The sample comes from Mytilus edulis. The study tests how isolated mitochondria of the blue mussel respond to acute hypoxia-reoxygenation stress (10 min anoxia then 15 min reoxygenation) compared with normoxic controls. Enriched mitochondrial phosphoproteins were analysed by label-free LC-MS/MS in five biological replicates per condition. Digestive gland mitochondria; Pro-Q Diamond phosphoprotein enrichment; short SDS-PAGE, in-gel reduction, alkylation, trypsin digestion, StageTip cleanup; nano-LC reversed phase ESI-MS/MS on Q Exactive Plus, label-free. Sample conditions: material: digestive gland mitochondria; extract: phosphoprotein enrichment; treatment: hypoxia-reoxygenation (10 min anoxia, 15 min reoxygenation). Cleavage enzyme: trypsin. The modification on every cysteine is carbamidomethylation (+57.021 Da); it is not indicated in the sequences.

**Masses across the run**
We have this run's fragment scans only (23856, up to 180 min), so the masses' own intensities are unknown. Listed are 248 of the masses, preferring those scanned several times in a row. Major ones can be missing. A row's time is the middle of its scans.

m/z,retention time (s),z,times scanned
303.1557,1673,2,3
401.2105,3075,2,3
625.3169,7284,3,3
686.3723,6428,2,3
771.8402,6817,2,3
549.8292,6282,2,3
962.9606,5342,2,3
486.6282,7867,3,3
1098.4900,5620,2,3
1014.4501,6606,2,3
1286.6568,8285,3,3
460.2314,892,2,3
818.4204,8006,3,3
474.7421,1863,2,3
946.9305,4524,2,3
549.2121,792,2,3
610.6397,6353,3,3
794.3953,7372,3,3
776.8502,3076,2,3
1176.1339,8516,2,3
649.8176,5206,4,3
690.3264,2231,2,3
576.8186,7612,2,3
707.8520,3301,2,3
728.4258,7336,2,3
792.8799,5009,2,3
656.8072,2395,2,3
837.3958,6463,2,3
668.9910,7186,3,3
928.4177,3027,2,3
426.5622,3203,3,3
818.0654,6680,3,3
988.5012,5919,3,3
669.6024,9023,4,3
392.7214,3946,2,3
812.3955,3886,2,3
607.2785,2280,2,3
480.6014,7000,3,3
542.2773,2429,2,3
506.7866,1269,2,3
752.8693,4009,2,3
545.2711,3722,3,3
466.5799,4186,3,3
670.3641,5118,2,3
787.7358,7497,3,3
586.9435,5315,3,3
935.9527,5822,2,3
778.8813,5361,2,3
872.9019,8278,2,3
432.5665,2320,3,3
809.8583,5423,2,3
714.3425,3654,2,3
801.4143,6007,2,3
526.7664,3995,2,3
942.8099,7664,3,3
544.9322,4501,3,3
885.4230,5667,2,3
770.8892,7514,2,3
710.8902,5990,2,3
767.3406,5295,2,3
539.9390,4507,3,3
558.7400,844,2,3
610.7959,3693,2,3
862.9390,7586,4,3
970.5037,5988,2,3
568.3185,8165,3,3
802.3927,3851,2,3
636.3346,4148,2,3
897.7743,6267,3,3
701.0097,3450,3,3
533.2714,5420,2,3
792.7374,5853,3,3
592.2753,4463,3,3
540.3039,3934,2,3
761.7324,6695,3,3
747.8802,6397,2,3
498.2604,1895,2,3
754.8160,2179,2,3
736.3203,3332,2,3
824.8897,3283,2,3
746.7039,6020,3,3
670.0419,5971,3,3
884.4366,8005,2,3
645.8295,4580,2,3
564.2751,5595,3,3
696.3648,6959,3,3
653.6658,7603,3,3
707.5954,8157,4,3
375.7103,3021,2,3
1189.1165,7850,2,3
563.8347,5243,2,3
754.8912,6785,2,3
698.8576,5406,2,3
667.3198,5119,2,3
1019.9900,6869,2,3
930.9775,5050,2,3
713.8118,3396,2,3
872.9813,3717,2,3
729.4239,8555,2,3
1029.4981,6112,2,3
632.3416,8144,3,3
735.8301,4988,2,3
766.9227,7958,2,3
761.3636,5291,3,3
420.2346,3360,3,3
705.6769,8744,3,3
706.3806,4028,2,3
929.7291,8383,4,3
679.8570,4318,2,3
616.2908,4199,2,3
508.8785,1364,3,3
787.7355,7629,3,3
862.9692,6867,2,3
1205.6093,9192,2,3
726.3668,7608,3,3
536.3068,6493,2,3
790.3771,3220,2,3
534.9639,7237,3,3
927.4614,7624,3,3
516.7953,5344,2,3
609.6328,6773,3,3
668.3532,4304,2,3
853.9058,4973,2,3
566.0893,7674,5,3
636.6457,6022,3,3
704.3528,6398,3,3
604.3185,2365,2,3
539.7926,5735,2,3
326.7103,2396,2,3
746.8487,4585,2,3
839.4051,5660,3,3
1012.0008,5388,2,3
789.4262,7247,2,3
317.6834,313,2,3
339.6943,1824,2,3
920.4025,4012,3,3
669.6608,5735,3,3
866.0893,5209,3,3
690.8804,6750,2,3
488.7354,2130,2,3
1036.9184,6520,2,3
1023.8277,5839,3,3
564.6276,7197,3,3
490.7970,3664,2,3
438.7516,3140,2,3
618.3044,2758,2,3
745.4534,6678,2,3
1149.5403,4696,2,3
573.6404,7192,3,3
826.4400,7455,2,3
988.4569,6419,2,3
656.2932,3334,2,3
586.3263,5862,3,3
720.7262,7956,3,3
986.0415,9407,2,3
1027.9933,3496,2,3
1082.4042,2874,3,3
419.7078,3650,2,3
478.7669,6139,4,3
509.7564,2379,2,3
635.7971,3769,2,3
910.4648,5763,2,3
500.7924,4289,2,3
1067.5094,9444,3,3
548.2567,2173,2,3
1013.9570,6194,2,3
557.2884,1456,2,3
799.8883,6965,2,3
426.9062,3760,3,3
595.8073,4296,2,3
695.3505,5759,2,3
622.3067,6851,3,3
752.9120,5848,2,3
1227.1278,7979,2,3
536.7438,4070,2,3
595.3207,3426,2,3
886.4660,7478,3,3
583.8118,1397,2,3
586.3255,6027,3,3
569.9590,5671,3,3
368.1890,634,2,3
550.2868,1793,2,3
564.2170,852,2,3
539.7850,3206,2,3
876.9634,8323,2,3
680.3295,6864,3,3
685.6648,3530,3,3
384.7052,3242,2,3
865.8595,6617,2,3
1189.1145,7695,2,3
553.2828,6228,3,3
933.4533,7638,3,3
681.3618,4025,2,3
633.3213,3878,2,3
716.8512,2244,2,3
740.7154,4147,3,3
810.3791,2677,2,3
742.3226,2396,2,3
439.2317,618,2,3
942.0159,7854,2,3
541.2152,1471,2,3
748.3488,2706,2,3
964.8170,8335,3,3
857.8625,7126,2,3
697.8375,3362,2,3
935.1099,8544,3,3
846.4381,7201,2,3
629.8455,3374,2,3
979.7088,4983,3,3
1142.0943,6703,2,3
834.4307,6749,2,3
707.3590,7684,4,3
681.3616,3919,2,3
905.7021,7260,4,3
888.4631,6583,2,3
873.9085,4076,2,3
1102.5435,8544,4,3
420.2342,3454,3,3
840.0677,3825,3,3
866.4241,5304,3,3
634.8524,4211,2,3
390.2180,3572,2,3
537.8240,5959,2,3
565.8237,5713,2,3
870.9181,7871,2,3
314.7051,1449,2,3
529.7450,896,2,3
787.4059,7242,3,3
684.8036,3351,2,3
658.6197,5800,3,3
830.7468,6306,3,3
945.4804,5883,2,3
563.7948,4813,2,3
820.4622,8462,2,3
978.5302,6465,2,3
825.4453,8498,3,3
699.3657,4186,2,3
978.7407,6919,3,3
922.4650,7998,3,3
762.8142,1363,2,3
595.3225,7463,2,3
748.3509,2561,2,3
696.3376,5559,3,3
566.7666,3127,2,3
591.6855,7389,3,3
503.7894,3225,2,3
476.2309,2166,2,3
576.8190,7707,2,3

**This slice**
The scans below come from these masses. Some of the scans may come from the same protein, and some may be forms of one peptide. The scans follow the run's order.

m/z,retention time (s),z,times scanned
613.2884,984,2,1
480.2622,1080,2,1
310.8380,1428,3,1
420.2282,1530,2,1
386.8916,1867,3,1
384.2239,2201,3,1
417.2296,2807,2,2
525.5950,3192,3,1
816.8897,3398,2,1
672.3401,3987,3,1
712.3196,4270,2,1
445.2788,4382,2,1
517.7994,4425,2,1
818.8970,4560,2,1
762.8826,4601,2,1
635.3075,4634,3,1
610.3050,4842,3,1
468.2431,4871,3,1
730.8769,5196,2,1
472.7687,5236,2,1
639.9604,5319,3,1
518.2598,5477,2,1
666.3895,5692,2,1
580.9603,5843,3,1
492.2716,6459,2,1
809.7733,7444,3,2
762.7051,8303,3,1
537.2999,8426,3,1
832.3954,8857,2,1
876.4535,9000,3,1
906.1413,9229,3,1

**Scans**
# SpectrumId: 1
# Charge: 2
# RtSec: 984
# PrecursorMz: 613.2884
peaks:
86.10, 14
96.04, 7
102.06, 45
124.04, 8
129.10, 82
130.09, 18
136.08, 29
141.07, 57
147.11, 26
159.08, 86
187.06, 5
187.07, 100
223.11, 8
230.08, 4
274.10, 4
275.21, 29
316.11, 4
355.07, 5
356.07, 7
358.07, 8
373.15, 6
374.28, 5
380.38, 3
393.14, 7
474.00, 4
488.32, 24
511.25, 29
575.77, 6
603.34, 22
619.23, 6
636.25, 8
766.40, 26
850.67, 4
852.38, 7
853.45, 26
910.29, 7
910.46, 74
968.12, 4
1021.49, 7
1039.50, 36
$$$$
Fragment annotation: {"y1 +K": 147.11, "y2 +K": 275.21, "y3 +V": 374.28, "y4 +N": 488.32, "y5 +D": 603.34, "y6 +Y": 766.40, "y7 +S": 853.45, "y8 +G": 910.46, "y9 +E": 1039.50, "b2 +GE": 187.07, "b3 +E": 316.11, "y1-18": 129.10, "y1-17": 130.09, "y9-18": 1021.49, "y9-18^2": 511.25, "y10-18^2": 575.77, "a2": 159.08, "int. DN": 230.08, "int. EGS": 274.10, "int. YDN": 393.14, "Imm-E": 102.06, "Imm-Y": 136.08}
Candidate peptides: {"GEEGSYDNVKK": "99%"}

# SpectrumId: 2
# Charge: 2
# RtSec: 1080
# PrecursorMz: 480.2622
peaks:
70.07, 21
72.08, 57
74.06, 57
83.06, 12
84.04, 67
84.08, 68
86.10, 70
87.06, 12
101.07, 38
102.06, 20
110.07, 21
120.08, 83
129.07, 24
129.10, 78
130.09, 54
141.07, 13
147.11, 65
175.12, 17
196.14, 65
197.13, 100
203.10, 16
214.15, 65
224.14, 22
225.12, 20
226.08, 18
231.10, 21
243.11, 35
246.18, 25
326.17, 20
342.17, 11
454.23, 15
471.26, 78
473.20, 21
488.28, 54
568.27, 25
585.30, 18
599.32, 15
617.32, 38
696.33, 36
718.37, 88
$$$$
Fragment annotation: {"y1 +K": 147.11, "y2 +V": 246.18, "y4 +NQ": 488.28, "y5 +E": 617.32, "y6 +T": 718.37, "y1-18": 129.10, "y1-17": 130.09, "y5-18": 599.32, "b2-18": 224.14, "b2-17": 225.12, "b3-17": 326.17, "b4-18": 454.23, "b5-18": 568.27, "b6-18": 696.33, "a1": 101.07, "a2": 214.15, "prec-18^2": 471.26, "int. TE-28": 203.10, "int. TE": 231.10, "int. NQ": 243.11, "int. NQV": 342.17, "int. TENQ": 473.20, "Imm-V": 72.08, "Imm-T": 74.06, "Imm-E-18": 84.04, "Imm-K-17": 84.08, "Imm-L/I": 86.10, "Imm-N": 87.06, "Imm-E": 102.06}
Candidate peptides: {"QLTENQVK": "99%"}

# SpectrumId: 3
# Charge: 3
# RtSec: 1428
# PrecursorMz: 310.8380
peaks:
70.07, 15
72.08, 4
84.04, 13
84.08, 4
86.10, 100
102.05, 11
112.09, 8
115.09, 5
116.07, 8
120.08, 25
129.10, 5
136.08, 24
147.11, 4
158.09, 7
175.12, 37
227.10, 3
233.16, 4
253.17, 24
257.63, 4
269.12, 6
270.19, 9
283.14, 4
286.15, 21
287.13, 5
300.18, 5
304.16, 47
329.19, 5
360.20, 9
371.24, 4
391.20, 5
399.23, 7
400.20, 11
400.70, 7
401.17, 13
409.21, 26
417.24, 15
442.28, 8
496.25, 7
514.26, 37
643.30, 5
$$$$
Fragment annotation: {"y1 +R": 175.12, "y2 +E": 304.16, "y3 +L": 417.24, "y6^2 +RED": 409.21, "b2 +LR": 270.19, "b3 +E": 399.23, "b4 +D": 514.26, "b4^2": 257.63, "y1-17": 158.09, "y2-18": 286.15, "y2-17": 287.13, "y5-18": 643.30, "y6-18^2": 400.20, "y6-17^2": 400.70, "b2-17": 253.17, "b4-18": 496.25, "a3": 371.24, "int. RED": 401.17, "Imm-E-18": 84.04, "Imm-L/I": 86.10, "Imm-E": 102.05, "Imm-R-17": 112.09}
Candidate peptides: {"LREDLER": "90%"}

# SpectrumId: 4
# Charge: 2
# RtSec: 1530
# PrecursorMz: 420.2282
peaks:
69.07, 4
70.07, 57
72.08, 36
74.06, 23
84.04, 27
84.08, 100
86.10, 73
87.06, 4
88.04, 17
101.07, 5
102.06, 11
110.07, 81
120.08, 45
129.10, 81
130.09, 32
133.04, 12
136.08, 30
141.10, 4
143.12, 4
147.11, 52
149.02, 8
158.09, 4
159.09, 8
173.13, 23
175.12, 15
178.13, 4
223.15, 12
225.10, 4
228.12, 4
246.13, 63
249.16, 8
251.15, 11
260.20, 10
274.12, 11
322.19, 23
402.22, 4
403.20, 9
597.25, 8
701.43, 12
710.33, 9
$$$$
Fragment annotation: none
Candidate peptides: no reliable match

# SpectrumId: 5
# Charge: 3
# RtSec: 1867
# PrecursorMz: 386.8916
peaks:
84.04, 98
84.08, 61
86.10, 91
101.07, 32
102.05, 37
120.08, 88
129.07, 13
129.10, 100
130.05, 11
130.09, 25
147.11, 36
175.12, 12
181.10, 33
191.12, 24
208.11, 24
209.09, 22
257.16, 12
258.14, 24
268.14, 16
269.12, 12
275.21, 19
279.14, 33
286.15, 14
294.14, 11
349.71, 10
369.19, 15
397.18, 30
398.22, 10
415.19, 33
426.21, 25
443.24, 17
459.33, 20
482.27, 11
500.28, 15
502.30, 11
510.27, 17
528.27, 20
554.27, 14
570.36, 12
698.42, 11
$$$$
Fragment annotation: {"y1 +K": 147.11, "y2 +K": 275.21, "y4 +AL": 459.33, "y1-18": 129.10, "y1-17": 130.09, "y5-17": 570.36, "y6-17": 698.42, "y6-17^2": 349.71, "b2-18": 208.11, "b2-17": 209.09, "b3-18": 279.14, "b4-18": 426.21, "b5-18": 554.27, "a1": 101.07, "Imm-Q-17": 84.04, "Imm-K-17": 84.08, "Imm-L/I": 86.10, "Imm-F": 120.08}
Candidate peptides: {"QPAFQQALKK": "90%"}

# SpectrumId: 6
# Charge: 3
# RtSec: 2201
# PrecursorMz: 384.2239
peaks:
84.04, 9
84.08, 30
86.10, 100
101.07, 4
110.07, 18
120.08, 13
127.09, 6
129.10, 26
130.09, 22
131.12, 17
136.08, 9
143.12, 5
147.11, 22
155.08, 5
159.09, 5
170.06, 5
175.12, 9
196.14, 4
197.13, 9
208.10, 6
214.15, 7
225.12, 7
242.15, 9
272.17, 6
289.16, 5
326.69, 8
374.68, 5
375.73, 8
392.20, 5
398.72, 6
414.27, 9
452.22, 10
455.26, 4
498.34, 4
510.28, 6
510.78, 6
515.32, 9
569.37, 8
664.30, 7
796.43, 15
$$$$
Fragment annotation: {"y1 +K": 147.11, "y4 +GPI": 414.27, "y5 +T": 515.32, "y6^2 +H": 326.69, "y8 +GS": 796.43, "y8^2": 398.72, "y9^2 +I": 455.26, "b2 +LQ": 242.15, "y1-18": 129.10, "y1-17": 130.09, "y10-18^2": 510.28, "y10-17^2": 510.78, "b2-17": 225.12, "a2": 214.15, "int. GP-28": 127.09, "int. GP": 155.08, "Imm-Q-17": 84.04, "Imm-K-17": 84.08, "Imm-L/I": 86.10, "Imm-Q": 101.07, "Imm-H": 110.07}
Candidate peptides: {"LQIGSHTGPIK": "99%"}

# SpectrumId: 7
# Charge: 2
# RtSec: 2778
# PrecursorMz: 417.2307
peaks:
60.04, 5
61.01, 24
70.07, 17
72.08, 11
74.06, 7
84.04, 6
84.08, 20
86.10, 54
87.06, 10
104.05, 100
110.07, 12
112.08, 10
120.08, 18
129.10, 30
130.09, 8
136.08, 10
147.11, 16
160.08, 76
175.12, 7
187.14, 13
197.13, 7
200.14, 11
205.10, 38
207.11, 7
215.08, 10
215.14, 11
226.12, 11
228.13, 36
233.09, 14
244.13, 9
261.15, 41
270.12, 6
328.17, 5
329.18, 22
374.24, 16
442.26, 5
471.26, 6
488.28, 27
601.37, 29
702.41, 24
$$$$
Fragment annotation: {"y1 +K": 147.11, "y2 +N": 261.15, "y3 +I": 374.24, "y4 +N": 488.28, "y5 +L": 601.37, "y6 +T": 702.41, "b2 +MT": 233.09, "y1-18": 129.10, "y1-17": 130.09, "y2-17": 244.13, "y4-17": 471.26, "b2-18": 215.08, "b3-18": 328.17, "a2": 205.10, "int. TL-28": 187.14, "int. TL-18": 197.13, "int. LN-28": 200.14, "int. TL": 215.14, "int. LN": 228.13, "int. TLN": 329.18, "int. TLNI": 442.26, "Imm-T": 74.06, "Imm-K-17": 84.08, "Imm-L/I": 86.10, "Imm-N": 87.06, "Imm-M": 104.05}
Candidate peptides: {"MTLNINK": "99%"}

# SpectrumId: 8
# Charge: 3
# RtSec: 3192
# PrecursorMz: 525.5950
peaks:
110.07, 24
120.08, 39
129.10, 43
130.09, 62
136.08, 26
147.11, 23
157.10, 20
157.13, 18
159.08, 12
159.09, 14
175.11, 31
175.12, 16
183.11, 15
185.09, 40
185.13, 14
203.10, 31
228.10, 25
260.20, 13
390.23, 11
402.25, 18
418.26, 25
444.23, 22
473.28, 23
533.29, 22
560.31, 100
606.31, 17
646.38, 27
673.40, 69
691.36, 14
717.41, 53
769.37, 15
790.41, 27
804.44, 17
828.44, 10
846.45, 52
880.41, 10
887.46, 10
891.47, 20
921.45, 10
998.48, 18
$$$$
Fragment annotation: {"y1 +K": 147.11, "y3 +KD": 390.23, "y5 +TD": 606.31, "y6 +Y": 769.37, "y8 +TQ": 998.48, "b2 +IA": 185.13, "y1-18": 129.10, "y1-17": 130.09, "y7-17": 880.41, "a2": 157.13, "Imm-F": 120.08, "Imm-Y": 136.08}
Candidate peptides: {"IAFGSTTQYTDKDK": "90%"}

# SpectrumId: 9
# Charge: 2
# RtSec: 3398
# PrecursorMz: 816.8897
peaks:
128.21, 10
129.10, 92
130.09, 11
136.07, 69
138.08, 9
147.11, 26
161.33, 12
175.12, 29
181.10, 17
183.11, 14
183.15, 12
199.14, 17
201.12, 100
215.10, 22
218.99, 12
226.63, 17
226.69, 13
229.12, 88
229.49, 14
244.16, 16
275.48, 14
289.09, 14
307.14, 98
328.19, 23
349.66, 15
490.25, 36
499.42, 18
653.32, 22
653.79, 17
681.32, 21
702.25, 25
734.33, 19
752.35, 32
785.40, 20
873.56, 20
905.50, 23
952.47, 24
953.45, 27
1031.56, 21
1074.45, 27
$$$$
Fragment annotation: {"y1 +K": 147.11, "y2 +C": 307.14, "b2 +EV": 229.12, "b3 +V": 328.19, "b6 +TDH": 681.32, "b7 +A": 752.35, "b9 +LS": 952.47, "y1-18": 129.10, "y1-17": 130.09, "a2": 201.12}
Candidate peptides: {"EVVTDHALSM[Oxidation]VQCK": "99%"}

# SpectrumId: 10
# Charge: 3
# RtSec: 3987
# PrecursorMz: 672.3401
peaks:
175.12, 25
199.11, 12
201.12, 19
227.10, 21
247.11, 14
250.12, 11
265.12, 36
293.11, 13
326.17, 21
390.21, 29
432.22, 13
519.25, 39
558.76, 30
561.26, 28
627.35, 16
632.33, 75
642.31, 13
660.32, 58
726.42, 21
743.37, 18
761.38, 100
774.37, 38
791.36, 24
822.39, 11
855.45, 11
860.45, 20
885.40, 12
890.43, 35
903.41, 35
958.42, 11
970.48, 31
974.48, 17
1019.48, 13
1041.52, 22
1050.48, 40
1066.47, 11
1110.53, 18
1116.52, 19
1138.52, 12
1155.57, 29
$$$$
Fragment annotation: {"y1 +R": 175.12, "y3 +SQ": 390.21, "y4 +E": 519.25, "y5 +L": 632.33, "y6 +E": 761.38, "y7 +V": 860.45, "y8 +N": 974.48, "b5": 627.35, "b6 +V": 726.42, "b7 +E": 855.45, "b8 +D": 970.48, "b9 +A": 1041.52, "b10 +N": 1155.57, "y6-18": 743.37, "b10-17": 1138.52}
Candidate peptides: {"KLQQEVEDANVELESQR": "99%"}

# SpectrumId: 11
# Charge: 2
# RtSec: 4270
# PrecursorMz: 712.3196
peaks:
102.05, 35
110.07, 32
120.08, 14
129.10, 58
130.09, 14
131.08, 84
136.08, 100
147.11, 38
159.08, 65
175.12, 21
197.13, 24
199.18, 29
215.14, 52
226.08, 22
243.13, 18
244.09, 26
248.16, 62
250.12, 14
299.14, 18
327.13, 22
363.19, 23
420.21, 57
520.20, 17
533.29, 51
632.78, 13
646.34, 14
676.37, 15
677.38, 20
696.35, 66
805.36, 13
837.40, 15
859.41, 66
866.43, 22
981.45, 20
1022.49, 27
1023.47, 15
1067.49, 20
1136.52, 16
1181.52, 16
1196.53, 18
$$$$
Fragment annotation: {"y1 +K": 147.11, "y2 +T": 248.16, "y3 +D": 363.19, "y4 +G": 420.21, "y5 +L": 533.29, "y6 +Y": 696.35, "y7 +Y": 859.41, "y9 +NY": 1136.52, "b2 +SA": 159.08, "y1-18": 129.10, "y1-17": 130.09, "a2": 131.08, "int. EN-18": 226.08, "int. EN": 244.09, "int. YY-28": 299.14, "int. YY": 327.13, "Imm-E": 102.05, "Imm-Y": 136.08}
Candidate peptides: {"SAENYYYLGDTK": "99%"}

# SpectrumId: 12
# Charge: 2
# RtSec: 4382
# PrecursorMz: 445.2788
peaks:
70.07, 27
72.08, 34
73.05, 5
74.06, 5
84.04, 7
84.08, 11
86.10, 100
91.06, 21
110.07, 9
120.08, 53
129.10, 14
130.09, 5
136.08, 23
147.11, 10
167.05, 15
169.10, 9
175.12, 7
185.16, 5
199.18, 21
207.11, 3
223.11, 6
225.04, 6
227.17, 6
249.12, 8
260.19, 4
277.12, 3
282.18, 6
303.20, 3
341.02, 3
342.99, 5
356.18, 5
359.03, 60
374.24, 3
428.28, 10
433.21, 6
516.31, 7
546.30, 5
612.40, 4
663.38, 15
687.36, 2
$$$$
Fragment annotation: {"y1 +K": 147.11, "y3 +GV": 303.20, "y7": 663.38, "b2 +LL": 227.17, "b3 +F": 374.24, "b5 +AA": 516.31, "y1-18": 129.10, "y1-17": 130.09, "a2": 199.18, "Imm-V": 72.08, "Imm-K-17": 84.08, "Imm-L/I": 86.10, "Imm-F": 120.08}
Candidate peptides: {"LLFAAAGVK": "99%"}

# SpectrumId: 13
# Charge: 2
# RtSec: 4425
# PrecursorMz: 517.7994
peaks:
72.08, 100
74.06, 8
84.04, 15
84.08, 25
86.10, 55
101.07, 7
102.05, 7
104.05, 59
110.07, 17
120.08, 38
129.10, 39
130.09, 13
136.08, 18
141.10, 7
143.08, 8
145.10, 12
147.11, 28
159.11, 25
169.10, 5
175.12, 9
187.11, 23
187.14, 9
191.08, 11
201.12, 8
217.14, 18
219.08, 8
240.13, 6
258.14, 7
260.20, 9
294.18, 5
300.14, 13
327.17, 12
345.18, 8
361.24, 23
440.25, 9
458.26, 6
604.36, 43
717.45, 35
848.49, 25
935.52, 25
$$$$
Fragment annotation: {"y1 +K": 147.11, "y2 +I": 260.20, "y3 +T": 361.24, "y6 +SGV": 604.36, "y7 +L": 717.45, "y8 +M": 848.49, "y9 +S": 935.52, "b2 +VS": 187.11, "y1-18": 129.10, "y1-17": 130.09, "b2-18": 169.10, "b3-18": 300.14, "a2": 159.11, "int. SM-28": 191.08, "int. LS": 201.12, "int. SM": 219.08, "int. LSG-18": 240.13, "int. LSG": 258.14, "int. SGVT": 345.18, "Imm-V": 72.08, "Imm-T": 74.06, "Imm-K-17": 84.08, "Imm-L/I": 86.10, "Imm-M": 104.05}
Candidate peptides: {"VSMLSGVTIK": "99%"}

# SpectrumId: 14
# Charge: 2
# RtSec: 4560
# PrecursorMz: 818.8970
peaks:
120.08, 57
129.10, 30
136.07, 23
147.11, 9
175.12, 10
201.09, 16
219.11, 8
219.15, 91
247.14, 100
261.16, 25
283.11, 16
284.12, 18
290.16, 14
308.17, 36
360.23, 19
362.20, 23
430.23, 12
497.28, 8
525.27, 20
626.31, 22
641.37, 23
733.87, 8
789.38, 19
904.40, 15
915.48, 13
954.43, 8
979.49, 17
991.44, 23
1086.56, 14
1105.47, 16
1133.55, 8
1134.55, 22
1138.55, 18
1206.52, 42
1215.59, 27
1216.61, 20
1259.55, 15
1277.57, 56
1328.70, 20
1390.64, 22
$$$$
Fragment annotation: {"y1 +K": 147.11, "y2 +N": 261.16, "y3 +T": 362.20, "y4 +Y": 525.27, "y5 +T": 626.31, "y6 +Y": 789.38, "y7 +D": 904.40, "y8 +S": 991.44, "y9 +N": 1105.47, "y10 +T": 1206.52, "y11 +A": 1277.57, "y12 +L": 1390.64, "b2 +VF": 247.14, "b3 +L": 360.23, "y1-18": 129.10, "y11-18": 1259.55, "a2": 219.15, "Imm-F": 120.08, "Imm-Y": 136.07}
Candidate peptides: {"VFLATNSDYTYTNK": "99%"}

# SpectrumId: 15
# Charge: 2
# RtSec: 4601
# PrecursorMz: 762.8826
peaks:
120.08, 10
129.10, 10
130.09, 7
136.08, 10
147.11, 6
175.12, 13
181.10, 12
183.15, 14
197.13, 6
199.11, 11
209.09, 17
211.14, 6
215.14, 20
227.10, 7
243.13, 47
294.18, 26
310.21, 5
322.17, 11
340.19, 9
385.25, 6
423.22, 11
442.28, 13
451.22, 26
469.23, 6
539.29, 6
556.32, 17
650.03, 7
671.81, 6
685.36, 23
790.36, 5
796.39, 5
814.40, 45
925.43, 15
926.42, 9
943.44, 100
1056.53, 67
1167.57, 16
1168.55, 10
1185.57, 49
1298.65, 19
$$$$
Fragment annotation: {"y1 +R": 175.12, "y3 +PI": 385.25, "y4 +G": 442.28, "y5 +N": 556.32, "y6 +E": 685.36, "y7 +E": 814.40, "y8 +E": 943.44, "y9 +I": 1056.53, "y10 +E": 1185.57, "y11 +I": 1298.65, "b2 +EP": 227.10, "b3 +I": 340.19, "b4 +E": 469.23, "y5-17": 539.29, "y7-18": 796.39, "y8-18": 925.43, "y8-17": 926.42, "y10-18": 1167.57, "b2-18": 209.09, "b3-18": 322.17, "b4-18": 451.22, "a2": 199.11, "int. PI-28": 183.15, "int. PI": 211.14, "int. IE-28": 215.14, "int. IE": 243.13}
Candidate peptides: {"EPIEIEEENGPIR": "99%"}

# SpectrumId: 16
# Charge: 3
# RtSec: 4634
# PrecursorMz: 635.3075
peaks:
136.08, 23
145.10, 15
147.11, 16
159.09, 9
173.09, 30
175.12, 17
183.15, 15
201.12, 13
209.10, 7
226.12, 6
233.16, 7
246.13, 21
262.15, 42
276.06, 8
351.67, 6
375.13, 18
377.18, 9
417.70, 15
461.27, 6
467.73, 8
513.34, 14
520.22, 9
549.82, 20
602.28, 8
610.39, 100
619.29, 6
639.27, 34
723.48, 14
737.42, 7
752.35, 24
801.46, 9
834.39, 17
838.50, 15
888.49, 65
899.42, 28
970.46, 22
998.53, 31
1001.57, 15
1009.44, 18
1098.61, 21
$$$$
Fragment annotation: {"y1 +R": 175.12, "y2 +S": 262.15, "y3 +D": 377.18, "y5 +FD": 639.27, "y6 +L": 752.35, "y7 +F": 899.42, "y8 +A": 970.46, "b2 +AH": 209.10, "b5 +SSH": 520.22, "b6 +V": 619.29, "b8 +TN": 834.39, "b8^2": 417.70, "b7-18^2": 351.67}
Candidate peptides: {"AHSSHVTNVAFLFDDSR selected as M+1": "99%"}

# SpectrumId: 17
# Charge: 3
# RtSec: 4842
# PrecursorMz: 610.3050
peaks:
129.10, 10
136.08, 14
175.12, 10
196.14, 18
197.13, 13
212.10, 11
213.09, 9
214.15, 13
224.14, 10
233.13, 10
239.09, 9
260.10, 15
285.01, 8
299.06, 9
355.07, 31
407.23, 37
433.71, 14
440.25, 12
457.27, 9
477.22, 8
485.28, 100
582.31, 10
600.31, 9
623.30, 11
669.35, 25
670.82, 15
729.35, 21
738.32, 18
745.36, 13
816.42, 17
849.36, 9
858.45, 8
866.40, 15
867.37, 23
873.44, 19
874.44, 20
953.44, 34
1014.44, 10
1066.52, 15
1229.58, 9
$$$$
Fragment annotation: {"y1 +R": 175.12, "y4 +PNV": 485.28, "y6 +ED": 729.35, "y7 +H": 866.40, "y7^2": 433.71, "y8 +S": 953.44, "y8^2": 477.22, "y9 +L": 1066.52, "b5": 600.31, "b10": 1229.58, "y11-17^2": 670.82, "b2-18": 224.14, "b5-18": 582.31, "b6-18": 745.36, "b7-18": 858.45, "a2": 214.15, "int. PN": 212.10, "int. DP": 213.09, "int. MQ": 260.10, "Imm-Y": 136.08}
Candidate peptides: {"QLVMQYLSHEDPNVR": "99%"}

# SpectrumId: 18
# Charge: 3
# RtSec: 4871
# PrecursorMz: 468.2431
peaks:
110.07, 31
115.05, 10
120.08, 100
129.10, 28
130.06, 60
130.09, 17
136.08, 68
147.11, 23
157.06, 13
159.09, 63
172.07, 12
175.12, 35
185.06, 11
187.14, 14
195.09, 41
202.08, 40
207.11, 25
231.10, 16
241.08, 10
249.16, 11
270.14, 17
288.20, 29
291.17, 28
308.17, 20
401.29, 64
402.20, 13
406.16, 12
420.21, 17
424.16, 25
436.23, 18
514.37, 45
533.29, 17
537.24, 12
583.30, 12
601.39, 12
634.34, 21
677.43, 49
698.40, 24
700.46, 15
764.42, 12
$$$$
Fragment annotation: {"y1 +K": 147.11, "y3 +SG": 291.17, "y4 +E": 420.21, "y5 +L": 533.29, "y6 +T": 634.34, "b2 +GH": 195.09, "b3 +I": 308.17, "b4 +Q": 436.23, "b5 +F": 583.30, "y1-18": 129.10, "y1-17": 130.09, "y4-18": 402.20, "Imm-H": 110.07, "Imm-F": 120.08, "Imm-W": 159.09}
Candidate peptides: {"GHIQFWTLESGK": "99%"}

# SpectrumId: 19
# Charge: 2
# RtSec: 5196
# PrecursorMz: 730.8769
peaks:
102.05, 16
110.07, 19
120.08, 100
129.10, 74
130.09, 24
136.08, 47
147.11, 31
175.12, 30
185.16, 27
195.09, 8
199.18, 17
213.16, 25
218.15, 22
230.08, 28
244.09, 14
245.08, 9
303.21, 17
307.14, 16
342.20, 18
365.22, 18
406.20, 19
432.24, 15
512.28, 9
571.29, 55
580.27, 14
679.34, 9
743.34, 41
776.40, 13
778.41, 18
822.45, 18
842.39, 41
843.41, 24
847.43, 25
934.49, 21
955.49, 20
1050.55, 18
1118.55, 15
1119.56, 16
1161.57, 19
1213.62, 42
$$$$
Fragment annotation: {"y1 +K": 147.11, "y2 +A": 218.15, "y3 +F": 365.22, "y4 +F": 512.28, "y6 +YT": 776.40, "y7 +A": 847.43, "y1-18": 129.10, "y1-17": 130.09, "Imm-E": 102.05, "Imm-F": 120.08, "Imm-Y": 136.08}
Candidate peptides: {"KDEQIAYTFFAK": "99%"}

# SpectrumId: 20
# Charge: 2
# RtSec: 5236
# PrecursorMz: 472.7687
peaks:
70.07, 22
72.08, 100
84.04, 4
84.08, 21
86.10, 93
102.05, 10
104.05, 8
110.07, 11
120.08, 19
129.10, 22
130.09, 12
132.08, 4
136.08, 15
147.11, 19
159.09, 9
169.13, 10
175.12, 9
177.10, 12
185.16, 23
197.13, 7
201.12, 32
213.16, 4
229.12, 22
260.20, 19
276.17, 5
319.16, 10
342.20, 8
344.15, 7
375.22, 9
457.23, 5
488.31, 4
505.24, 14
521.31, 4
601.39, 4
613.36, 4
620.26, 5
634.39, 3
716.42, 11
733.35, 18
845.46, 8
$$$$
Fragment annotation: {"y1 +K": 147.11, "y2 +L": 260.20, "y3 +D": 375.22, "y4 +L": 488.31, "y5 +I": 601.39, "y6 +D": 716.42, "y7 +E": 845.46, "b2 +VE": 229.12, "b3 +D": 344.15, "b4 +I": 457.23, "y1-18": 129.10, "y1-17": 130.09, "a2": 201.12, "int. DIL": 342.20, "Imm-V": 72.08, "Imm-E-18": 84.04, "Imm-K-17": 84.08, "Imm-L/I": 86.10, "Imm-E": 102.05}
Candidate peptides: {"VEDILDLK": "99%"}
Probably co-isolated: VLIDWGDK (2+, m/z 473.26): b2 213.16, y3 319.16, y4 505.24, y5 620.26, y6 733.35

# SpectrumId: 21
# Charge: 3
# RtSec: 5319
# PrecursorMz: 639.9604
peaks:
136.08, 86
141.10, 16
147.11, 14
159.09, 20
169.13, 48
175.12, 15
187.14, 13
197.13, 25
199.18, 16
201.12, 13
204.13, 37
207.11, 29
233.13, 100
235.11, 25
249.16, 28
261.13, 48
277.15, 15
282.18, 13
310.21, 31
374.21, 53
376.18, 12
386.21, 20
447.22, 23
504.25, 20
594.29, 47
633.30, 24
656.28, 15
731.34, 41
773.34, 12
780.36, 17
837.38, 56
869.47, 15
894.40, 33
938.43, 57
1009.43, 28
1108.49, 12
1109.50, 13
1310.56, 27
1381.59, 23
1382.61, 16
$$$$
Fragment annotation: {"y1 +K": 147.11, "y2 +G": 204.13, "y4 +GD": 376.18, "y5 +A": 447.22, "y6 +F": 594.29, "y7 +H": 731.34, "y8 +Y": 894.40, "y9 +D": 1009.43, "y10 +V": 1108.49, "y12 +SD": 1310.56, "y13 +A": 1381.59, "b2 +M[Oxidation]L": 261.13, "b3 +I": 374.21, "b2-64": 197.13, "b3-64": 310.21, "a2": 233.13, "int. YA-28": 207.11, "int. YA": 235.11, "int. IY-28": 249.16, "int. IY": 277.15, "Imm-Y": 136.08, "y10+i": 1109.50}
Candidate peptides: {"M[Oxidation]LIYASDVDYHFAGDGK": "99%"}

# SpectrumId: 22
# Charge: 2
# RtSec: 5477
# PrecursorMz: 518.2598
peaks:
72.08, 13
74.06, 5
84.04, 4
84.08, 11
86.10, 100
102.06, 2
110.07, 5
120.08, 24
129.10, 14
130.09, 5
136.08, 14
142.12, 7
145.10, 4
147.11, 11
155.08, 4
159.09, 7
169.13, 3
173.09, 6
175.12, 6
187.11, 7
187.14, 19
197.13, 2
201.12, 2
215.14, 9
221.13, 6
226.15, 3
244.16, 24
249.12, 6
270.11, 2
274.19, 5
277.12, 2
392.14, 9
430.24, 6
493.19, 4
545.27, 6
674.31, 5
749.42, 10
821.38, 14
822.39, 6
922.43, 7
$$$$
Fragment annotation: {"y1 +K": 147.11, "y2 +P": 244.16, "y3 +W": 430.24, "y4 +D": 545.27, "y5 +E": 674.31, "y6 +F": 821.38, "y7 +T": 922.43, "b2 +IT": 215.14, "y1-18": 129.10, "y1-17": 130.09, "y2-18": 226.15, "b2-18": 197.13, "a2": 187.14, "int. TF-28": 221.13, "int. TF": 249.12, "int. FE": 277.12, "int. FED": 392.14, "int. TFED": 493.19, "Imm-T": 74.06, "Imm-E-18": 84.04, "Imm-K-17": 84.08, "Imm-L/I": 86.10, "Imm-E": 102.06, "Imm-F": 120.08, "Imm-W": 159.09}
Candidate peptides: {"ITFEDWPK": "99%"}

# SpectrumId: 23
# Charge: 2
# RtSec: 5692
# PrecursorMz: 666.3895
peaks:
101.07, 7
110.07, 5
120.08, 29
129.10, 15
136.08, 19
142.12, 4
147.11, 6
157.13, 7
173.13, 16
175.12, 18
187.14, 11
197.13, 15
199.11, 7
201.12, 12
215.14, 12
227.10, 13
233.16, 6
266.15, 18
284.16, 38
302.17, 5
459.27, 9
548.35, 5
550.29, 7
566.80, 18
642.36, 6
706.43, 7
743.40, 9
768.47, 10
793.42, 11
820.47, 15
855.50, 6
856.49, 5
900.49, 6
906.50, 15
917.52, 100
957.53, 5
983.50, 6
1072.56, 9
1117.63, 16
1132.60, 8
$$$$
Fragment annotation: {"y1 +R": 175.12, "y4 +FLI": 548.35, "y6 +GT": 706.43, "y7 +N": 820.47, "y8 +P": 917.52, "y8^2": 459.27, "y10 +SL": 1117.63, "b2 +LT": 215.14, "b3 +S": 302.17, "y8-17": 900.49, "b2-18": 197.13, "b3-18": 284.16, "a2": 187.14, "int. SL-28": 173.13, "int. SL": 201.12, "Imm-F": 120.08}
Candidate peptides: {"LTSLPNGTFLIR": "99%"}

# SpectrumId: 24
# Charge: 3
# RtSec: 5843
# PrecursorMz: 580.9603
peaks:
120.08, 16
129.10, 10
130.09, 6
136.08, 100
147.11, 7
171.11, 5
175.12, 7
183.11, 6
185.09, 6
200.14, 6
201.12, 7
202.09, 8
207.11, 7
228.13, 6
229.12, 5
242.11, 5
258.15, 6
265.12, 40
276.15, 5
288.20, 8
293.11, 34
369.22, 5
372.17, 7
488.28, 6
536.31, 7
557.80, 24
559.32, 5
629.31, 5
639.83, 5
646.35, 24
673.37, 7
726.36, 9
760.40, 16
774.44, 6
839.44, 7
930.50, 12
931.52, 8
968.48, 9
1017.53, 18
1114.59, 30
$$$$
Fragment annotation: {"y1 +K": 147.11, "y2 +E": 276.15, "y4 +FL": 536.31, "y5 +H": 673.37, "y6 +S": 760.40, "y8 +GI": 930.50, "y9 +S": 1017.53, "y10 +P": 1114.59, "y10^2": 557.80, "b2 +YE": 293.11, "y1-18": 129.10, "y1-17": 130.09, "y2-18": 258.15, "a2": 265.12, "int. VA": 171.11, "int. IS-18": 183.11, "int. PS": 185.09, "int. IS": 201.12, "int. EV": 229.12, "int. PSG": 242.11, "int. SHF": 372.17, "Imm-F": 120.08, "Imm-Y": 136.08}
Candidate peptides: {"YEVAYPSGISHFLEK selected as M+1": "99%"}

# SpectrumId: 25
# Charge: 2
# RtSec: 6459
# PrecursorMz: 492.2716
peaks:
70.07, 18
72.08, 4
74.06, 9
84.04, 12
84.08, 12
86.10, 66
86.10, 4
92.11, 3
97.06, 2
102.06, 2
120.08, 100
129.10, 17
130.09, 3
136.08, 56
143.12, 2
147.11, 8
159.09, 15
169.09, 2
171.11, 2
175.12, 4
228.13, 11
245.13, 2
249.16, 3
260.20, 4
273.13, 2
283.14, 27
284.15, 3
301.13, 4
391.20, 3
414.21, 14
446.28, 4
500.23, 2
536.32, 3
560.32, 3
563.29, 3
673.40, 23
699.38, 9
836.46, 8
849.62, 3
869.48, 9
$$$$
Fragment annotation: {"y1 +K": 147.11, "y2 +L": 260.20, "y3 +W": 446.28, "y4 +N": 560.32, "y5 +L": 673.40, "y6 +Y": 836.46, "y1-18": 129.10, "y1-17": 130.09, "a2": 283.14, "int. LN": 228.13, "int. NW-28": 273.13, "int. NW": 301.13, "int. YLN": 391.20, "int. LNW": 414.21, "Imm-K-17": 84.08, "Imm-L/I": 86.10, "Imm-F": 120.08, "Imm-Y": 136.08, "Imm-W": 159.09}
Candidate peptides: {"FYLNWLK": "99%"}

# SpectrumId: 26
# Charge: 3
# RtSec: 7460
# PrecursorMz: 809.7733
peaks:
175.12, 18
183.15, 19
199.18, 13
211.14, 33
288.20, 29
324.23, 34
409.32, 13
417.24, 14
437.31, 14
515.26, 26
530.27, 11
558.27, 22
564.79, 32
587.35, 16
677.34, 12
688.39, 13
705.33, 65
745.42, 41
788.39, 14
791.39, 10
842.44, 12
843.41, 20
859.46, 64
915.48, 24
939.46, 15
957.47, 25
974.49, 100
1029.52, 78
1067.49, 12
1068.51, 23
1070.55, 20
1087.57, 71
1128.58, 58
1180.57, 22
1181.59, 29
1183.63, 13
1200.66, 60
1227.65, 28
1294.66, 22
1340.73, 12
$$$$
Fragment annotation: {"y1 +R": 175.12, "y2 +I": 288.20, "y3 +E": 417.24, "y5 +AV": 587.35, "y6 +T": 688.39, "y7 +G": 745.42, "y8 +N": 859.46, "y9 +D": 974.49, "y10 +L": 1087.57, "y11 +L": 1200.66, "b5": 558.27, "b6 +F": 705.33, "b8 +PI": 915.48, "b9 +N": 1029.52, "b9^2": 515.26, "b10 +V": 1128.58, "b10^2": 564.79, "b11 +V": 1227.65, "b12 +L": 1340.73, "b20^2": 1070.55, "y8-17": 842.44, "y9-17": 957.47, "y11-17": 1183.63, "a5": 530.27, "a6": 677.34, "int. PI-28": 183.15, "int. PI": 211.14}
Candidate peptides: {"SVYAHFPINVVLLDNGTAVEIR": "99%"}

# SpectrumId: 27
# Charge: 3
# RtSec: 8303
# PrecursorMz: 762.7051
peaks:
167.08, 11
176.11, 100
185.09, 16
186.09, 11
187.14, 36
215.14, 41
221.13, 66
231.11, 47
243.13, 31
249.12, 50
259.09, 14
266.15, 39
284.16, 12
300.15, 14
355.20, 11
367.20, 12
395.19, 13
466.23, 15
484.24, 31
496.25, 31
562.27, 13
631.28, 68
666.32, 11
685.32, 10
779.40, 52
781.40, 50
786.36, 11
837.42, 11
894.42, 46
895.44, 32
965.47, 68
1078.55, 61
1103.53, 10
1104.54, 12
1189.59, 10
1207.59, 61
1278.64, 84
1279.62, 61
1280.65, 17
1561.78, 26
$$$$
Fragment annotation: none
Candidate peptides: unidentified

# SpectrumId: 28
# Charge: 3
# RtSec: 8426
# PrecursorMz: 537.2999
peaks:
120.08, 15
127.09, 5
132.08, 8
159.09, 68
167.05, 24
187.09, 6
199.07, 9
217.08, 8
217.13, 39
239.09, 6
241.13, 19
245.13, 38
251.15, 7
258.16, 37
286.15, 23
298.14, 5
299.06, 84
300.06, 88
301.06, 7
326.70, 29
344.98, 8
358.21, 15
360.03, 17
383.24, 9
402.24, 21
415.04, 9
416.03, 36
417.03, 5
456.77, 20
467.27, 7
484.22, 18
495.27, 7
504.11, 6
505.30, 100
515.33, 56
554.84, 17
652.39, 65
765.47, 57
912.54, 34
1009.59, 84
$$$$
Fragment annotation: {"y3 +LNR": 402.24, "y4 +L": 515.33, "y5 +H": 652.39, "y5^2": 326.70, "y6 +L": 765.47, "y6^2": 383.24, "y7 +F": 912.54, "y7^2": 456.77, "y8 +P": 1009.59, "y8^2": 505.30, "y9^2 +V": 554.84, "b2 +ES": 217.08, "b2-18": 199.07, "b3-18": 298.14, "b4-18": 484.22, "int. PF-28": 217.13, "int. PF": 245.13, "int. LH": 251.15, "int. VW-28": 258.16, "int. VW": 286.15, "int. PFL": 358.21, "int. PFLH": 495.27, "Imm-F": 120.08, "Imm-W": 159.09}
Candidate peptides: {"ESVWVPFLHLLNR": "99%"}

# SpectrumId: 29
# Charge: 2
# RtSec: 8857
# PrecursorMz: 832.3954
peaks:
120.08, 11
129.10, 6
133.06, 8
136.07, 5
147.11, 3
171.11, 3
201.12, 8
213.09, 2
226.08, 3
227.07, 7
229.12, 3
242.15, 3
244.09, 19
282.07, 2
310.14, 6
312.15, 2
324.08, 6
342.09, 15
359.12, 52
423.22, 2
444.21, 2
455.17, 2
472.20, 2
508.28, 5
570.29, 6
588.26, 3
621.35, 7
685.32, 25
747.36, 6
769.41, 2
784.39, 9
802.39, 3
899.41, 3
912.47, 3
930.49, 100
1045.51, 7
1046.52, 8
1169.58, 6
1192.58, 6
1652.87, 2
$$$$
Fragment annotation: {"y1 +K": 147.11, "y4 +FDV": 508.28, "y5 +L": 621.35, "y8 +PPD": 930.49, "y9 +D": 1045.51, "y10 +F": 1192.58, "b2 +DQ": 244.09, "b3 +D": 359.12, "b4 +L": 472.20, "y1-18": 129.10, "y8-18": 912.47, "b2-18": 226.08, "b2-17": 227.07, "b3-17": 342.09, "b4-17": 455.17, "a4": 444.21, "int. DL-28": 201.12, "int. DP": 213.09, "int. DL": 229.12, "int. DPP": 310.14, "int. PPDL": 423.22, "int. PPDLF": 570.29, "int. PDLFD": 588.26, "int. PPDLFD": 685.32, "Imm-F": 120.08, "y9+i": 1046.52}
Candidate peptides: {"DQDLFDPPDLFDVK": "99%"}

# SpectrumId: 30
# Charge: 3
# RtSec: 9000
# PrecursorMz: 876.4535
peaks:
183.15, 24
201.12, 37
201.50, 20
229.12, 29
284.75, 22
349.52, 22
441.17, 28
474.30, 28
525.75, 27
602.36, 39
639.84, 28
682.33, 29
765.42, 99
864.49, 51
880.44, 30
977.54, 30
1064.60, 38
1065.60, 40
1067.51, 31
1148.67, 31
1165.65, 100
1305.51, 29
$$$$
Fragment annotation: {"y4": 474.30, "y5 +Q": 602.36, "y6 +Y": 765.42, "y7 +V": 864.49, "y9 +SL": 1064.60, "y10 +T": 1165.65, "int. VT": 201.12, "y9+i": 1065.60}
Candidate peptides: {"AGSGANFEIQSTQAVTSLVYQVLSR selected as M+1": "85%"}

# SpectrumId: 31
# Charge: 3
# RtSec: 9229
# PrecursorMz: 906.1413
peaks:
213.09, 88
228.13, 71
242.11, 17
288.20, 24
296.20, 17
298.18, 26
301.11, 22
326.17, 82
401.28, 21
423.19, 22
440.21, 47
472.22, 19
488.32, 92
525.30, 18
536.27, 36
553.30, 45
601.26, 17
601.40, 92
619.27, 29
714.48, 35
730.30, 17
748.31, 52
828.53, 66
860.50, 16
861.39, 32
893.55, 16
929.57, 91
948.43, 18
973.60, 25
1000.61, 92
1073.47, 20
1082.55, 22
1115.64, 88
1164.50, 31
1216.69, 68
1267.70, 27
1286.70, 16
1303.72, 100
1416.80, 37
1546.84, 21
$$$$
Fragment annotation: {"y2 +IR": 288.20, "y3 +I": 401.28, "y4 +S": 488.32, "y5 +L": 601.40, "y6 +I": 714.48, "y7 +N": 828.53, "y8 +T": 929.57, "y9 +A": 1000.61, "y10 +D": 1115.64, "y11 +T": 1216.69, "y12 +S": 1303.72, "y13 +L": 1416.80, "y20^2": 1082.55, "b2 +LN": 228.13, "b4 +PD": 440.21, "b5 +I": 553.30, "y12-17": 1286.70, "b4-17": 423.19, "b5-17": 536.27, "a5": 525.30, "int. PD": 213.09, "int. PGS": 242.11, "int. PDI": 326.17, "int. PGSFTE": 619.27}
Candidate peptides: {"LNPDIPGSFTEELSTDATNILSIIR": "99%"}

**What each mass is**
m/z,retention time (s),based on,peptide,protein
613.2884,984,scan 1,GEEGSYDNVKK,SLC13A2_3_5 (A0A8S3PP97)
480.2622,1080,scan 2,QLTENQVK,Serine/threonine-protein phosphatase (A0A8S3QX18)
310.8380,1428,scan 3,LREDLER,Small ribosomal subunit protein uS13 (A0A8S3R3R3)
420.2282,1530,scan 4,not assigned,-
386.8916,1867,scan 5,QPAFQQALKK,Uncharacterized protein (A0A8S3QH11)
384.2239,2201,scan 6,LQIGSHTGPIK,E3.1.3.5 (A0A8S3T186)
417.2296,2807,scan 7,MTLNINK,Integrin beta (A0A8S3UF43)
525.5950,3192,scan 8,IAFGSTTQYTDKDK,Mitochondrial-processing peptidase subunit alpha (A0A8S3U0A7)
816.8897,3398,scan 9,EVVTDHALSM[Oxidation]VQCK,V-type proton ATPase subunit H (A0A8S3RBV9)
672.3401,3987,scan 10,KLQQEVEDANVELESQR,MYH9s (A0A8S3QQ76)
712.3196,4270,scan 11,SAENYYYLGDTK,VAV (A0A8S3VDH0)
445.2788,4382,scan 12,LLFAAAGVK,HPGDS (A0A8S3SDA4)
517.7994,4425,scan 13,VSMLSGVTIK,Large ribosomal subunit protein uL6 (A0A8S3T6V3)
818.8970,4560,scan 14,VFLATNSDYTYTNK,E3.1.3.5 (A0A8S3T186)
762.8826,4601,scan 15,EPIEIEEENGPIR,SLC13A2_3_5 (A0A8S3PP97)
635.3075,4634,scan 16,AHSSHVTNVAFLFDDSR selected as M+1,EML1_2 (A0A8S3VAL6)
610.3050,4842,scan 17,QLVMQYLSHEDPNVR,V-type proton ATPase subunit H (A0A8S3RBV9)
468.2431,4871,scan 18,GHIQFWTLESGK,EML1_2 (A0A8S3VAL6)
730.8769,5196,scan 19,KDEQIAYTFFAK,VAV (A0A8S3VDH0)
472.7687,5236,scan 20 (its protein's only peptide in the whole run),VEDILDLK,Conserved oligomeric Golgi complex subunit 4 (A0A8S3S600) (rests on one peptide)
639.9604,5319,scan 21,M[Oxidation]LIYASDVDYHFAGDGK,Integrin beta (A0A8S3UF43)
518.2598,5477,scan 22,ITFEDWPK,HPGDS (A0A8S3SDA4)
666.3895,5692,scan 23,LTSLPNGTFLIR,VAV (A0A8S3VDH0)
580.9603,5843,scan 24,YEVAYPSGISHFLEK selected as M+1,Mitochondrial-processing peptidase subunit alpha (A0A8S3U0A7)
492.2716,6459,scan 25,FYLNWLK,V-type proton ATPase subunit H (A0A8S3RBV9)
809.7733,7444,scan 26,SVYAHFPINVVLLDNGTAVEIR,Large ribosomal subunit protein uL6 (A0A8S3T6V3)
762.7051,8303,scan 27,not assigned,-
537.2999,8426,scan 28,ESVWVPFLHLLNR,V-type proton ATPase subunit H (A0A8S3RBV9)
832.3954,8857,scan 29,DQDLFDPPDLFDVK,VAV (A0A8S3VDH0)
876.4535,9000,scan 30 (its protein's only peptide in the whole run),AGSGANFEIQSTQAVTSLVYQVLSR selected as M+1,CD109 (A0A8S3RZA6) (rests on one peptide)
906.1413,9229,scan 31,LNPDIPGSFTEELSTDATNILSIIR,Integrin beta (A0A8S3UF43)

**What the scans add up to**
- Scans 1 and 15: 2 peptides of SLC13A2_3_5 (MEDL_1255, A0A8S3PP97). These scans cover residues 221-233 and 328-338 of its 643 residues.
- Scans 6 and 14: 2 peptides of E3.1.3.5 (MEDL_37563, A0A8S3T186). These scans cover residues 224-237 and 284-294 of its 513 residues.
- Scans 7, 21 and 31: 3 peptides of Integrin beta (MEDL_52080, A0A8S3UF43). These scans cover residues 1-17, 82-106 and 162-168 of its 543 residues.
- Scans 8 and 24: 2 peptides of Mitochondrial-processing peptidase subunit alpha (MEDL_49388, A0A8S3U0A7). These scans cover residues 98-126 of its 533 residues.
- Scans 9, 17, 25 and 28: 4 peptides of V-type proton ATPase subunit H (MEDL_20398, A0A8S3RBV9). These scans cover residues 113-125, 156-162, 276-289 and 411-425 of its 464 residues.
- Scans 11, 19, 23 and 29: 4 peptides of VAV (MEDL_67046, A0A8S3VDH0). These scans cover residues 91-104, 503-514, 739-750 and 779-790 of its 897 residues.
- Scans 12 and 22: 2 peptides of HPGDS (MEDL_28733, A0A8S3SDA4). These scans cover residues 21-29 and 35-42 of its 247 residues.
- Scans 13 and 26: 2 peptides of Large ribosomal subunit protein uL6 (MEDL_39267, A0A8S3T6V3). These scans cover residues 132-153 and 164-173 of its 230 residues.
- Scans 16 and 18: 2 peptides of EML1_2 (MEDL_64875, A0A8S3VAL6). These scans cover residues 127-138 and 550-566 of its 588 residues.